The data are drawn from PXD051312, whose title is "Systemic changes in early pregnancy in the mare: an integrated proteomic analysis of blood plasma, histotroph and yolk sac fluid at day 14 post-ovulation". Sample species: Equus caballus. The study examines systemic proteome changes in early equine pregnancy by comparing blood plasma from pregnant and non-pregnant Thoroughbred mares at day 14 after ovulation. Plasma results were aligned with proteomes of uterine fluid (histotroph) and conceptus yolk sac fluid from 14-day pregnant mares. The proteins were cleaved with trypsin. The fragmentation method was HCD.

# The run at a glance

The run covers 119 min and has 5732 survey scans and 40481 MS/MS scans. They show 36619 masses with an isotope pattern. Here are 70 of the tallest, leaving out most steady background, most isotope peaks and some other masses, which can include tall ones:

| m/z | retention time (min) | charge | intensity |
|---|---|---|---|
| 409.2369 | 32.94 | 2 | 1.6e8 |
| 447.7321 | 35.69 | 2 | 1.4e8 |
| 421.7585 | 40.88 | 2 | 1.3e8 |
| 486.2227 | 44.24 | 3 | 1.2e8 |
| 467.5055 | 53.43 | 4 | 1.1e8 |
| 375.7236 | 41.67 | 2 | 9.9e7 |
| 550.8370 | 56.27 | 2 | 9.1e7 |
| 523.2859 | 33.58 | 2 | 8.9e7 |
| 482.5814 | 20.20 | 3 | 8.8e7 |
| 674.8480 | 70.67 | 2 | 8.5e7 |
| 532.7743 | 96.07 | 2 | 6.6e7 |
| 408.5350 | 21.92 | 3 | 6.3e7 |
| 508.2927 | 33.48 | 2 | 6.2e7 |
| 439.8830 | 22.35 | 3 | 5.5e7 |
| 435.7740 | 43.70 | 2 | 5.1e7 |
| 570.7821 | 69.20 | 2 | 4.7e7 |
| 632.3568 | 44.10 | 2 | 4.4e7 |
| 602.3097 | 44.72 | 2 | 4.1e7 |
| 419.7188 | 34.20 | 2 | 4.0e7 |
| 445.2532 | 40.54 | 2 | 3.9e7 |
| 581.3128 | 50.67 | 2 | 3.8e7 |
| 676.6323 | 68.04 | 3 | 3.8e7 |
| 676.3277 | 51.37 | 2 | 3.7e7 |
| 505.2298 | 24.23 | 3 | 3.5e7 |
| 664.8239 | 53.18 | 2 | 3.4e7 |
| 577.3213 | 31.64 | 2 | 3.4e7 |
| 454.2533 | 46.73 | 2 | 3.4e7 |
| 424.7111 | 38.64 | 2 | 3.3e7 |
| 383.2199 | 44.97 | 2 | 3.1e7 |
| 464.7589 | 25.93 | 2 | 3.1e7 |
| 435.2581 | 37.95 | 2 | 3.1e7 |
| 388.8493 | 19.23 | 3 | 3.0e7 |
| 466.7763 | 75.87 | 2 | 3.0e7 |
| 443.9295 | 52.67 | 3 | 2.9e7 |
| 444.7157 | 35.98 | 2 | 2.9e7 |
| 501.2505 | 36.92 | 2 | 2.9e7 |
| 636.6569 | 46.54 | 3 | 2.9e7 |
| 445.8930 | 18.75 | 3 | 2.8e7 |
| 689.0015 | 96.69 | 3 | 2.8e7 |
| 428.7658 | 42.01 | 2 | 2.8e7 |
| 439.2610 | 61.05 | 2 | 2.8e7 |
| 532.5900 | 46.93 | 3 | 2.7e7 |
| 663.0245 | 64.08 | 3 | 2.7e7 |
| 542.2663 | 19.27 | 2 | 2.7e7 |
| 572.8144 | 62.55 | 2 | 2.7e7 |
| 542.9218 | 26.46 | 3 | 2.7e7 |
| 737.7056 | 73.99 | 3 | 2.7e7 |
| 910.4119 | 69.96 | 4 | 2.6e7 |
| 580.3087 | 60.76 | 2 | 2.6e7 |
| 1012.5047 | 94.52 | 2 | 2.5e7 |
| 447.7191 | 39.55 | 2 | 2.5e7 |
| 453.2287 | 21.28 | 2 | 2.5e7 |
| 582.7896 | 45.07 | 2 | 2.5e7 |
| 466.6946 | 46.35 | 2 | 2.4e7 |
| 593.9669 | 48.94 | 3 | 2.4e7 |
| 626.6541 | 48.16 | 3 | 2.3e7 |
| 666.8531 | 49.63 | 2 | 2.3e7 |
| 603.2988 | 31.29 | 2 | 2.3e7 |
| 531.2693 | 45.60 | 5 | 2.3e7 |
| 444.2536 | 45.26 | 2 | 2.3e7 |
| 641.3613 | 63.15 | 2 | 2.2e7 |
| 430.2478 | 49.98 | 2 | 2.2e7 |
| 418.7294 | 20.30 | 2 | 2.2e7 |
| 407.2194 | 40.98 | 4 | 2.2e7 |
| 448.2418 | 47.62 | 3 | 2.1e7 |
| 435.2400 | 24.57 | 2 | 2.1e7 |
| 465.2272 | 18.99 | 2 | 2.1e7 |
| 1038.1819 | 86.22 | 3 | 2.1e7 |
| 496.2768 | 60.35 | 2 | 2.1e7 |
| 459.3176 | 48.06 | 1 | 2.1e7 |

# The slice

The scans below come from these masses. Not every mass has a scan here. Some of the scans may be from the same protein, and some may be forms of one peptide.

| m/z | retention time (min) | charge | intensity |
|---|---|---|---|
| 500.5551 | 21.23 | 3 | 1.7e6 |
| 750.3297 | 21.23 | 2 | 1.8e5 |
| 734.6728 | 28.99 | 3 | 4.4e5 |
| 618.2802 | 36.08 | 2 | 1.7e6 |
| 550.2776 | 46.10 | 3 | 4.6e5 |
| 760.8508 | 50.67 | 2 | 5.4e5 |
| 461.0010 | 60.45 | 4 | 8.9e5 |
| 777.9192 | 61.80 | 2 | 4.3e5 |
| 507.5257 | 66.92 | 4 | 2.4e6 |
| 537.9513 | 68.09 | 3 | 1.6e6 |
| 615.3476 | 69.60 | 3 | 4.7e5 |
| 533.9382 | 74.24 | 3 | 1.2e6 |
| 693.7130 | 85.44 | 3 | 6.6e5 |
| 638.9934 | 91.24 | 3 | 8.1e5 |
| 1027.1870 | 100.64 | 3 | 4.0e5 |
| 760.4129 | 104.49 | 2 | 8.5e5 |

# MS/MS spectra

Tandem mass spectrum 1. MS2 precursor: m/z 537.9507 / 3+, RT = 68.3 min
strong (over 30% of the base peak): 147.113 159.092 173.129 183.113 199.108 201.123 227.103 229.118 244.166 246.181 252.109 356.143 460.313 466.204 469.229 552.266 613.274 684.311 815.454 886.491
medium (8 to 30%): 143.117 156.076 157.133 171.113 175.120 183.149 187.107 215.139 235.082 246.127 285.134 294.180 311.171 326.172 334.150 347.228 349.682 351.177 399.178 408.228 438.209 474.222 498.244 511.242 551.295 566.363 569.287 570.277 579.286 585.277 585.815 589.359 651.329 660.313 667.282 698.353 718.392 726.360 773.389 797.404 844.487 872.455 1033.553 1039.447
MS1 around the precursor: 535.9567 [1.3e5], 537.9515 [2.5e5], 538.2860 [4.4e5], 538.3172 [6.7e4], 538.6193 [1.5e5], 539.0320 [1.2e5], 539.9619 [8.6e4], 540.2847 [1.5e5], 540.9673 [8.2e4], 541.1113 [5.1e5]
Fragment annotation: 147.113 is y1; 201.123 is a2; 229.118 is b2; 246.181 is y2; 347.228 is y3; 351.177 is internal VNH; 356.143 is internal PEE; 399.178 is internal NHF; 408.228 is y7^2; 460.313 is y4; 466.204 is internal DVNH; 469.229 is internal PEEL; 498.244 is internal VNHF; 551.295 is a5; 570.277 is internal PEELT; 579.286 is b5; 585.815 is y10^2; 589.359 is y5; 718.392 is y6; 726.360 is b6; 797.404 is b7; 815.454 is y7; 886.491 is y8; 1033.553 is y9
Rank 1: LDVNHFAPEELTVK, confident, 99%
From: Heat shock protein beta-1 (HSPB1, A0A3Q2GTN6)

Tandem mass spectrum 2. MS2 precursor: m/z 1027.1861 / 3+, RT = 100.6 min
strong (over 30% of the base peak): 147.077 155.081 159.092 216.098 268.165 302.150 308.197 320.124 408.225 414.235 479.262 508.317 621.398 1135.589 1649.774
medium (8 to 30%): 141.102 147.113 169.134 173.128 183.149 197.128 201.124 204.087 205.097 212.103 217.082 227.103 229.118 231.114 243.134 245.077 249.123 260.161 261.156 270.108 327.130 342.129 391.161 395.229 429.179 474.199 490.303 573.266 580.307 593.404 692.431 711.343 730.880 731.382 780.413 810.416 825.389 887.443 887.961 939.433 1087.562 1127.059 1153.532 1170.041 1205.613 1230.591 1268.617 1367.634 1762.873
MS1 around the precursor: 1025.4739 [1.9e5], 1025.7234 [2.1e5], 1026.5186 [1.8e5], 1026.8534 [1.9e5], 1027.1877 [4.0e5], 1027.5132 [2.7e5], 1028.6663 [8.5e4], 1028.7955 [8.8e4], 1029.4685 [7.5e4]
Fragment annotation: 147.113 is y1; 205.097 is b2; 261.156 is y3; 268.165 is internal VAP; 308.197 is internal PPL; 320.124 is b3; 391.161 is b4; 395.229 is internal PPLS; 408.225 is y4; 474.199 is b5-18; 479.262 is y5; 508.317 is internal PPLSL; 580.307 is y6; 621.398 is internal PPLSLL; 711.343 is y7; 810.416 is y8; 825.389 is y15^2; 1127.059 is y21-17^2; 1135.589 is y21^2; 1230.591 is y11; 1367.634 is y12; 1649.774 is y15; 1762.873 is y16
Rank 1: FGDATFVAPPLSLLPNAHYEQVMTAFGGK via the M+1 peak, confident, 98%
From: 2-hydroxyacyl-CoA lyase 1 (HACL1, F6WII8)

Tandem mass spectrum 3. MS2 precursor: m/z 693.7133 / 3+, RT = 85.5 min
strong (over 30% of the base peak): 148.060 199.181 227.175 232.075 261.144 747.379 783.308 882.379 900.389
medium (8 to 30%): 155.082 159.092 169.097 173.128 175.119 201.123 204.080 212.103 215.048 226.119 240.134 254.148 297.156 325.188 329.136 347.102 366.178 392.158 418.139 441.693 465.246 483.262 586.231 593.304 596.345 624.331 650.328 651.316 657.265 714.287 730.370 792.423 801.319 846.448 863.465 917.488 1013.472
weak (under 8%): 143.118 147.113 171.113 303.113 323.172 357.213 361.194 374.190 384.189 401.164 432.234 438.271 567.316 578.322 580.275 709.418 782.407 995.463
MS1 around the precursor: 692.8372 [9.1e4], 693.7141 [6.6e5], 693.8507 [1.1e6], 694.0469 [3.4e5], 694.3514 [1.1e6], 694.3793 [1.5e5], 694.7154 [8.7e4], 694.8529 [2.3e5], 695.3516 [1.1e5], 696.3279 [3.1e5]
Fragment annotation: 173.128 is a2; 175.119 is y1; 201.123 is b2; 226.119 is internal GPA; 240.134 is internal PAA; 254.148 is internal PGV; 297.156 is y5^2; 323.172 is internal PGPA; 325.188 is internal PGVA; 374.190 is y7^2; 438.271 is internal PGVAI; 567.316 is internal PGVAIE; 593.304 is y5; 650.328 is y6; 747.379 is y7; 846.448 is y8; 917.488 is y9
Rank 1: SLPGVAIEGPAAVAVPGPAYSR, probable, 90%
From: Heat shock protein beta-1 (HSPB1, A0A3Q2GTN6)

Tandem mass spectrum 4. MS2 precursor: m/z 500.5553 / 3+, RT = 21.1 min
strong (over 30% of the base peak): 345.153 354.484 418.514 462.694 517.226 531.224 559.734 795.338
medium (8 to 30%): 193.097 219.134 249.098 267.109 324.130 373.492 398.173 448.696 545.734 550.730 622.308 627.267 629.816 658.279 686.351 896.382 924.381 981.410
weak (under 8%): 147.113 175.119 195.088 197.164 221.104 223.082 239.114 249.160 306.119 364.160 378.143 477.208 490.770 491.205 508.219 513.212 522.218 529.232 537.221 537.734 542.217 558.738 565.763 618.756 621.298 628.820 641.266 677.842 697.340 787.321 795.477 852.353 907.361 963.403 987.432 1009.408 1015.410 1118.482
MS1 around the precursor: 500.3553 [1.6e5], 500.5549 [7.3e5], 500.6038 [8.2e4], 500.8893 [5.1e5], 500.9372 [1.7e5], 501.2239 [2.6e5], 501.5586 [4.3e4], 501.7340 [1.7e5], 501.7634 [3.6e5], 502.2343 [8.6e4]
Fragment annotation: 195.088 is internal HG; 219.134 is y2; 239.114 is a2; 249.098 is b2-18; 267.109 is b2; 306.119 is internal EHG-18; 324.130 is internal EHG; 378.143 is b3-18; 398.173 is b6^2; 462.694 is b7^2; 522.218 is b8-18^2; 531.224 is b8^2; 550.730 is b9-18^2; 559.734 is b9^2; 641.266 is b10^2; 795.338 is b6; 896.382 is a7; 907.361 is b7-17; 924.381 is b7
Rank 1: HEERQDEHGYIS, confident, 99%
From: Heat shock protein beta-1 (HSPB1, A0A3Q2GTN6)

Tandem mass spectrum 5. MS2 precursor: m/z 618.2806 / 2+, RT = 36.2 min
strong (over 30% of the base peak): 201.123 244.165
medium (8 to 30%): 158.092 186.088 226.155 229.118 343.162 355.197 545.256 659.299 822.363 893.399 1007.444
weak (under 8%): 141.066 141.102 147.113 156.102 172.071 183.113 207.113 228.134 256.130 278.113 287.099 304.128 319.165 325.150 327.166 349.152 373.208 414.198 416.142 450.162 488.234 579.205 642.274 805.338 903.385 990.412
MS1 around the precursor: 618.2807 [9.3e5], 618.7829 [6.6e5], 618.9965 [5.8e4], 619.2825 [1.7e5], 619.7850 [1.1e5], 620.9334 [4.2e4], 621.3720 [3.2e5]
Fragment annotation: 147.113 is y1; 158.092 is internal NA-28; 172.071 is internal NG; 186.088 is internal NA; 201.123 is a2; 226.155 is y2-18; 228.134 is internal IN; 229.118 is b2; 244.165 is y2; 278.113 is internal YN; 287.099 is internal NGD; 325.150 is b3-18; 343.162 is b3; 349.152 is internal NAY; 355.197 is y3-18; 373.208 is y3; 414.198 is b4; 416.142 is internal NGDE; 450.162 is internal YNGD; 488.234 is y4; 545.256 is y5; 642.274 is y6-17; 659.299 is y6; 805.338 is y7-17; 822.363 is y7; 893.399 is y8; 990.412 is y9-17; 1007.444 is y9
Rank 1: DINAYNGDEPK, confident, 99%
From: Peroxiredoxin-6 (PRDX6, F7AXI9)

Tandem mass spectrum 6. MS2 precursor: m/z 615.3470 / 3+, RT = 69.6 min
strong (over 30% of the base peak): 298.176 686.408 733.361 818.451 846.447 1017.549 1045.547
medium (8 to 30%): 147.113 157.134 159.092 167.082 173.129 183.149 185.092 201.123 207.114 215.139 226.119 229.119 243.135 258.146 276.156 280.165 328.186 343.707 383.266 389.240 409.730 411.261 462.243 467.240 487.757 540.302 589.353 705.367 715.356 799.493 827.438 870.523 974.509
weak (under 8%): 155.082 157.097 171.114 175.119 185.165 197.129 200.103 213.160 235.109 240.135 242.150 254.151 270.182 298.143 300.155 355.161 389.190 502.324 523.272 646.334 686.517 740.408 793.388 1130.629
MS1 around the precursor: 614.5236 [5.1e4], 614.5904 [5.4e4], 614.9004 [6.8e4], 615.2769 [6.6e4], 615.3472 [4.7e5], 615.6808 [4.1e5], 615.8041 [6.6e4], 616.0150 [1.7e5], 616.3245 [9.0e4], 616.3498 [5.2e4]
Fragment annotation: 147.113 is y1; 157.097 is internal PS-28; 167.082 is internal PS-18; 173.129 is internal SI-28; 185.092 is internal PS; 200.103 is internal QA; 201.123 is internal SI; 207.114 is a2; 215.139 is internal IE-28; 235.109 is b2; 242.150 is internal IQ; 243.135 is internal IE; 258.146 is y2-18; 276.156 is y2; 280.165 is internal IPS-18; 298.176 is internal IPS; 343.707 is y6^2; 389.240 is y3; 411.261 is internal IPSI; 462.243 is b4; 487.757 is b9^2; 502.324 is y4; 523.272 is b10^2; 540.302 is internal PSIIE; 589.353 is y5; 646.334 is b6; 686.408 is y6; 705.367 is a7; 715.356 is b7-18; 733.361 is b7; 799.493 is y7; 818.451 is a8; 846.447 is b8; 870.523 is y8; 974.509 is b9; 1017.549 is a10; 1045.547 is b10
Rank 1: FSARPSSIQAIPSIIEK, confident, 99%
From: 2-hydroxyacyl-CoA lyase 1 (HACL1, F6WII8)

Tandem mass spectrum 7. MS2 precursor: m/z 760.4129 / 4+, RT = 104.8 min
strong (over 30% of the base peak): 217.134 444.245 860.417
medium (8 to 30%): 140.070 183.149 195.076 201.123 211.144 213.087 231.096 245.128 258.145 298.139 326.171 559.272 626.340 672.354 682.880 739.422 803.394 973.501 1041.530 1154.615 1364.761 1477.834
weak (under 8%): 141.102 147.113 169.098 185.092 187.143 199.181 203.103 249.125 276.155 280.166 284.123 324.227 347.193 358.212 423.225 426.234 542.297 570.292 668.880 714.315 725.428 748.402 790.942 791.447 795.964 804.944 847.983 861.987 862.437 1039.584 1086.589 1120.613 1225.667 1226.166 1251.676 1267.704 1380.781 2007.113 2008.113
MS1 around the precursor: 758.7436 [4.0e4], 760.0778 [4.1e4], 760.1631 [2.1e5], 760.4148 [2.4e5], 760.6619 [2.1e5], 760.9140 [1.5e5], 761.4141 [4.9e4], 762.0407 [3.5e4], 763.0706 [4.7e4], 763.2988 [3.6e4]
Fragment annotation: 141.102 is internal PA-28; 147.113 is y1; 169.098 is internal PA; 183.149 is internal LP-28; 203.103 is a2; 211.144 is internal LP; 213.087 is b2-18; 217.134 is internal PF-28; 231.096 is b2; 245.128 is internal PF; 258.145 is y2-18; 276.155 is y2; 284.123 is internal DPA; 298.139 is internal PAE; 324.227 is internal PII; 326.171 is b3-18; 347.193 is y3; 358.212 is internal LPF; 423.225 is b4-18; 426.234 is y4-18; 444.245 is y4; 559.272 is y5; 570.292 is b5-18; 626.340 is b11-18^2; 672.354 is y6; 803.394 is y7; 860.417 is y8; 973.501 is y9; 1086.589 is y10; 1120.613 is y20^2; 1225.667 is y22^2; 1226.166 is y22^2 iso1; 1251.676 is b11-18
Rank 1: ETLPFPIIDDKNRDLAILLGMLDPAEK via the M+1 peak, confident, 99%
From: Peroxiredoxin-6 (PRDX6, F7AXI9)

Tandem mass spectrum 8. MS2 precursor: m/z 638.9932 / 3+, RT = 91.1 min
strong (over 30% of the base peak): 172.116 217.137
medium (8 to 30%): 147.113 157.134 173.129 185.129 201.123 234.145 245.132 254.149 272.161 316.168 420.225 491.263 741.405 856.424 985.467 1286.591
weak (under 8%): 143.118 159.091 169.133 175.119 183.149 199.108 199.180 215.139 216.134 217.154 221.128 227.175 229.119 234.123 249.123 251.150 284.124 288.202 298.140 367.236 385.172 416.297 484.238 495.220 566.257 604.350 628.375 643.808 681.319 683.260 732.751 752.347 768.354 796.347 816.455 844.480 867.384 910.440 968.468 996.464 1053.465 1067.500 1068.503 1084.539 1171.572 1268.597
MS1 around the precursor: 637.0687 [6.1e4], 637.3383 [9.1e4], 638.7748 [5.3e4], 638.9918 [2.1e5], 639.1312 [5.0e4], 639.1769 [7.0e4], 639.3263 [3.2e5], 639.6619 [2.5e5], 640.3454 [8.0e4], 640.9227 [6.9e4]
Fragment annotation: 147.113 is y1; 157.134 is internal IA-28; 159.091 is imm W; 173.129 is internal LS-28; 185.129 is internal IA; 201.123 is internal LS; 216.134 is y2-18; 217.137 is a2; 229.119 is internal ID; 234.145 is y2; 245.132 is b2; 251.150 is internal HL; 254.149 is internal ALS-18; 272.161 is internal ALS; 316.168 is b3; 420.225 is y3; 484.238 is y8-18^2; 491.263 is y4; 495.220 is internal EDHL; 604.350 is y5; 643.808 is y11^2; 741.405 is y6; 856.424 is y7; 985.467 is y8; 1067.500 is y9-17; 1068.503 is y9-17 iso1; 1084.539 is y9; 1171.572 is y10; 1268.597 is y11-18; 1286.591 is y11
Rank 1: MIALSIDSVEDHLAWSK, confident, 99%
From: Peroxiredoxin-6 (PRDX6, F7AXI9)

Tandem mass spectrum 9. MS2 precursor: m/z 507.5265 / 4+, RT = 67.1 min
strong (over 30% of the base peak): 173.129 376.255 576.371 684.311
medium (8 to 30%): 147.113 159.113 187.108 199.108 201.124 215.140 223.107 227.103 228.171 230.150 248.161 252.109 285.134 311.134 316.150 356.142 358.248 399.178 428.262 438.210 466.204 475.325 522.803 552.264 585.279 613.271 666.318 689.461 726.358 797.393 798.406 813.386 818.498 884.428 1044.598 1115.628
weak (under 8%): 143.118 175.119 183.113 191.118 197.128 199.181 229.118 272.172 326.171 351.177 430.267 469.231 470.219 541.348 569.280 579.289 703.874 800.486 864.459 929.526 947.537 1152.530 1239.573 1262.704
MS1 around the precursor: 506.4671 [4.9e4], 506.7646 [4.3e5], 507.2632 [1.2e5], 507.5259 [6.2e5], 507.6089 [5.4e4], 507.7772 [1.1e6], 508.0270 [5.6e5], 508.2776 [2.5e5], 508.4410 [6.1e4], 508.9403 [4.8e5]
Fragment annotation: 147.113 is y1; 159.113 is y4^3; 187.108 is b2; 230.150 is y2-18; 248.161 is y2; 316.150 is internal SLD; 351.177 is internal VNH; 356.142 is internal PEE; 358.248 is y3-18; 376.255 is y3; 399.178 is internal NHF; 430.267 is internal TVKT; 466.204 is internal DVNH; 469.231 is internal PEEL; 475.325 is y4; 522.803 is y9^2; 576.371 is y5; 689.461 is y6; 726.358 is b13^2; 800.486 is y7-18; 818.498 is y7; 864.459 is y15^2; 929.526 is y8-18; 947.537 is y8; 1044.598 is y9; 1115.628 is y10; 1262.704 is y11
Rank 1: VSLDVNHFAPEELTVKTK, confident, 99%
From: Heat shock protein beta-1 (HSPB1, A0A3Q2GTN6)

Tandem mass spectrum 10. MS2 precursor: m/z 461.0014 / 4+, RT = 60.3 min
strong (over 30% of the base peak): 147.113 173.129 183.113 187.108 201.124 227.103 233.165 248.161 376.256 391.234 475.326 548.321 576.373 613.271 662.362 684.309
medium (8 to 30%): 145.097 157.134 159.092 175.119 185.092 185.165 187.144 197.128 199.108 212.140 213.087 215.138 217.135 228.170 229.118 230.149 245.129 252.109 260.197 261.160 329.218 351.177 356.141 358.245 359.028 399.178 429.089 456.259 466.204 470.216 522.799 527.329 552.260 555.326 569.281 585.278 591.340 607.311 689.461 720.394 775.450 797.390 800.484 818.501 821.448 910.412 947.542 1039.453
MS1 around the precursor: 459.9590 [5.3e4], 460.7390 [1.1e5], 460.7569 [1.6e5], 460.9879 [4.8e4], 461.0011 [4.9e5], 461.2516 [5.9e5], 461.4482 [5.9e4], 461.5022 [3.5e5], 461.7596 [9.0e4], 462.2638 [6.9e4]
Compared with scan 9, the neutral mass is about 186.10 Da lighter. Recurring here: that scan's y2, y3, y4, y5, y6, y7, y8 and y9^2.
Fragment annotation: 147.113 is y1; 201.124 is a2; 229.118 is b2; 230.149 is y2-18; 248.161 is y2; 329.218 is internal TVK; 351.177 is internal VNH; 358.245 is y3-18; 376.256 is y3; 399.178 is internal NHF; 466.204 is internal DVNH; 470.216 is internal NHFA; 475.326 is y4; 522.799 is y9^2; 576.373 is y5; 689.461 is y6; 797.390 is b7; 800.484 is y7-18; 818.501 is y7; 947.542 is y8
Rank 1: LDVNHFAPEELTVKTK, confident, 99%
From: Heat shock protein beta-1 (HSPB1, A0A3Q2GTN6)

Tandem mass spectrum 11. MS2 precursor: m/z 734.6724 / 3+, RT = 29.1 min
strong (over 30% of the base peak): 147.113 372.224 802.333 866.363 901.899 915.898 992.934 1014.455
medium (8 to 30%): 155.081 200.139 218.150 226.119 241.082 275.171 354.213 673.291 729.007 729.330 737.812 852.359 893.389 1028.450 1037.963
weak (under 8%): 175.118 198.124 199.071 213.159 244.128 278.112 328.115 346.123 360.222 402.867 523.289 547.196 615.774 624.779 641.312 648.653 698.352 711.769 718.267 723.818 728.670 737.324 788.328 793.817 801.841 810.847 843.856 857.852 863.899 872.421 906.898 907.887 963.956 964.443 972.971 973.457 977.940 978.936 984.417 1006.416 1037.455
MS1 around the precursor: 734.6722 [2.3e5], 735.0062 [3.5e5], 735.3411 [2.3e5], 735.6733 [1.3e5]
Fragment annotation: 147.113 is y1; 155.081 is internal PG; 200.139 is y2-18; 218.150 is y2; 226.119 is internal PGA; 241.082 is b2-18; 275.171 is y3; 328.115 is b3-18; 346.123 is b3; 354.213 is y4-18; 372.224 is y4; 547.196 is b5; 615.774 is b11^2; 641.312 is y12-18^2; 673.291 is b12^2; 728.670 is prec-18^3; 729.007 is prec-18^3 iso1; 737.812 is b13^2; 793.817 is b14-17^2; 802.333 is b14^2; 857.852 is b15-17^2; 866.363 is b15^2; 906.898 is b16-18^2; 915.898 is b16^2; 963.956 is y18-17^2; 984.417 is b18-17^2; 992.934 is b18^2; 1028.450 is b19^2
Rank 1: [Acetyl]-SESNSAERGNRDEEQVPGAK, confident, 99%
From: 2-hydroxyacyl-CoA lyase 1 (HACL1, F6WII8)

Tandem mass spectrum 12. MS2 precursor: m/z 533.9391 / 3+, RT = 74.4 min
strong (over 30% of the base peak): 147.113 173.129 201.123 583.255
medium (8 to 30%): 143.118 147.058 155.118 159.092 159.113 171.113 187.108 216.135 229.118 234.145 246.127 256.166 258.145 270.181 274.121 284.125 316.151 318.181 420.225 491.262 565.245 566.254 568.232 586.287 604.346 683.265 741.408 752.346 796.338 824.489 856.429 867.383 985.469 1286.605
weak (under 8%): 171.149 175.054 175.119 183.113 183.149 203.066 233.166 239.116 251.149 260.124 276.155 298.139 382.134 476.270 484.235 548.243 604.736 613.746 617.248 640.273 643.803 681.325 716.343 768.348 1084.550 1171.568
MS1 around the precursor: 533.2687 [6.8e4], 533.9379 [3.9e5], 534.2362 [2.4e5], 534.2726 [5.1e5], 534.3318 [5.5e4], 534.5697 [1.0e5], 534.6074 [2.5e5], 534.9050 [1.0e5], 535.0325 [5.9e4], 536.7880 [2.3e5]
Compared with scan 8, this peptide measures about 315.16 Da lighter. Recurring here: scan 8's y5, y6, y7, y8, y9, y10, y11 and y11^2.
Fragment annotation: 147.113 is y1; 159.092 is imm W; 159.113 is internal SV-28; 173.129 is a2; 183.113 is b2-18; 187.108 is internal SV; 201.123 is b2; 203.066 is internal DS; 216.135 is y2-18; 229.118 is internal ID; 234.145 is y2; 251.149 is internal HL; 298.139 is internal SID-18; 316.151 is internal SID; 382.134 is internal EDH; 420.225 is y3; 484.235 is y8-18^2; 491.262 is y4; 586.287 is y10^2; 604.346 is y5; 643.803 is y11^2; 741.408 is y6; 856.429 is y7; 985.469 is y8; 1084.550 is y9; 1171.568 is y10; 1286.605 is y11
Rank 1: LSIDSVEDHLAWSK, confident, 99%
From: Peroxiredoxin-6 (PRDX6, F7AXI9)

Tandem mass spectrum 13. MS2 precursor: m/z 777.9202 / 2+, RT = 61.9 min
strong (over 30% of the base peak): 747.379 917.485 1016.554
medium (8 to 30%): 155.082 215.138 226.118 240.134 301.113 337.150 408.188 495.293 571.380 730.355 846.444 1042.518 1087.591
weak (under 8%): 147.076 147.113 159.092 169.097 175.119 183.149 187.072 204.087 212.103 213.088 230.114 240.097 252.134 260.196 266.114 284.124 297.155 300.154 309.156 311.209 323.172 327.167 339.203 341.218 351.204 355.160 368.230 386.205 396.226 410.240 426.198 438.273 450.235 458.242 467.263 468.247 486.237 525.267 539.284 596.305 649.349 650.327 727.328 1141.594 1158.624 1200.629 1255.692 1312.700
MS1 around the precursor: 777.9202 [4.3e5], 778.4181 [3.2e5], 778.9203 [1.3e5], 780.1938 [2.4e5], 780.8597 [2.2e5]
Against scan 3, the neutral mass is about 524.29 Da lighter. Shared peaks include scan 3's y1, y6, y7, y8 and y9.
Fragment annotation: 155.082 is internal GP; 169.097 is internal PA; 175.119 is y1; 187.072 is internal EG; 215.138 is a2; 226.118 is internal GPA; 240.134 is internal PAA; 252.134 is internal PGP; 266.114 is internal EGP-18; 284.124 is internal EGP; 297.155 is internal GPAA; 300.154 is b3; 323.172 is internal PGPA; 339.203 is internal PAAV; 341.218 is internal AVAV; 351.204 is internal VPGP; 355.160 is internal EGPA; 408.188 is y3-17; 410.240 is internal PAAVA; 450.235 is b5-18; 468.247 is b5; 486.237 is internal PGPAY; 539.284 is b6; 650.327 is y6; 730.355 is y7-17; 747.379 is y7; 846.444 is y8; 917.485 is y9; 1016.554 is y10; 1087.591 is y11; 1141.594 is y12-17; 1158.624 is y12; 1255.692 is y13; 1312.700 is y14
Rank 1: IEGPAAVAVPGPAYSR, confident, 99%
From: Heat shock protein beta-1 (HSPB1, A0A3Q2GTN6)

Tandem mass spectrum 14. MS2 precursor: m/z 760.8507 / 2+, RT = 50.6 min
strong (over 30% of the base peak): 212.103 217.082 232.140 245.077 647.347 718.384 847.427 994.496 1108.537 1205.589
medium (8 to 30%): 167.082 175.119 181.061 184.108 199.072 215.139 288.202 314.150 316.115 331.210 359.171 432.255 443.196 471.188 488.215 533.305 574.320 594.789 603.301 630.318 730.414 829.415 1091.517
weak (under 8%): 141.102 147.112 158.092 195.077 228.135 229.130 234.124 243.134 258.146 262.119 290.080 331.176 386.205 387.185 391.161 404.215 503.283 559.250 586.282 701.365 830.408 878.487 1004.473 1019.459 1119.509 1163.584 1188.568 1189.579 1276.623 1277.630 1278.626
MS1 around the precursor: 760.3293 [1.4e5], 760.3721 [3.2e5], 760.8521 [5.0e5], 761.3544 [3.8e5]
Fragment annotation: 158.092 is y1-17; 175.119 is y1; 184.108 is internal PN-28; 212.103 is internal PN; 217.082 is a2; 232.140 is y2; 234.124 is internal NF-28; 245.077 is b2; 258.146 is internal TVG; 262.119 is internal NF; 316.115 is b3; 331.210 is y3; 359.171 is internal PNF; 391.161 is internal NFE; 432.255 is y4; 488.215 is internal PNFE; 533.305 is y5; 559.250 is internal PNFEA; 594.789 is y11-17^2; 603.301 is y11^2; 630.318 is y6-17; 647.347 is y6; 718.384 is y7; 829.415 is y8-18; 830.408 is y8-17; 847.427 is y8; 994.496 is y9; 1091.517 is y10-17; 1108.537 is y10; 1188.568 is y11-17; 1205.589 is y11; 1276.623 is y12; 1277.630 is y12 iso1; 1278.626 is y12 iso2
Rank 1: DEAPNFEANTTVGR, confident, 99%
From: Peroxiredoxin-6 (PRDX6, F7AXI9)

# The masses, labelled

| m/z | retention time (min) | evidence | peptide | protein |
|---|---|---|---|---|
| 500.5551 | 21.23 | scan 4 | HEERQDEHGYIS | HSPB1 |
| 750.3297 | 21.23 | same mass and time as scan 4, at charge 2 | HEERQDEHGYIS | HSPB1 |
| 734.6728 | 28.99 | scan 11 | [Acetyl]-SESNSAERGNRDEEQVPGAK | HACL1 |
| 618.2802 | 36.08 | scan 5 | DINAYNGDEPK | PRDX6 |
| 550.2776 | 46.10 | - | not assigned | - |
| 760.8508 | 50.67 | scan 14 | DEAPNFEANTTVGR | PRDX6 |
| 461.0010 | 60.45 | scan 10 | LDVNHFAPEELTVKTK | HSPB1 |
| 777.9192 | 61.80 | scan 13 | IEGPAAVAVPGPAYSR | HSPB1 |
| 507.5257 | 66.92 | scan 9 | VSLDVNHFAPEELTVKTK | HSPB1 |
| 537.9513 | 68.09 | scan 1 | LDVNHFAPEELTVK | HSPB1 |
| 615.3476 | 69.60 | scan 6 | FSARPSSIQAIPSIIEK | HACL1 |
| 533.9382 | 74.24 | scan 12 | LSIDSVEDHLAWSK | PRDX6 |
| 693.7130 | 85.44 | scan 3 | SLPGVAIEGPAAVAVPGPAYSR | HSPB1 |
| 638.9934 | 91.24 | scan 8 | MIALSIDSVEDHLAWSK | PRDX6 |
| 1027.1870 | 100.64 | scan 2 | FGDATFVAPPLSLLPNAHYEQVMTAFGGK via the M+1 peak | HACL1 |
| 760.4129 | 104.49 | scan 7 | ETLPFPIIDDKNRDLAILLGMLDPAEK via the M+1 peak | PRDX6 |

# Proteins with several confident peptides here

- Scans 1, 3, 4, 9, 10 and 13: 6 peptides of Heat shock protein beta-1 (HSPB1, A0A3Q2GTN6). These scans cover residues 58-79, 101-118 and 128-139 of its 189 residues.
- Scans 2, 6 and 11: 3 peptides of 2-hydroxyacyl-CoA lyase 1 (HACL1, F6WII8). These scans cover residues 2-21, 140-156 and 503-531 of its 594 residues.
- Scans 5, 7, 8, 12 and 14: 5 peptides of Peroxiredoxin-6 (PRDX6, F7AXI9). These scans cover residues 9-22 and 77-131 of its 233 residues.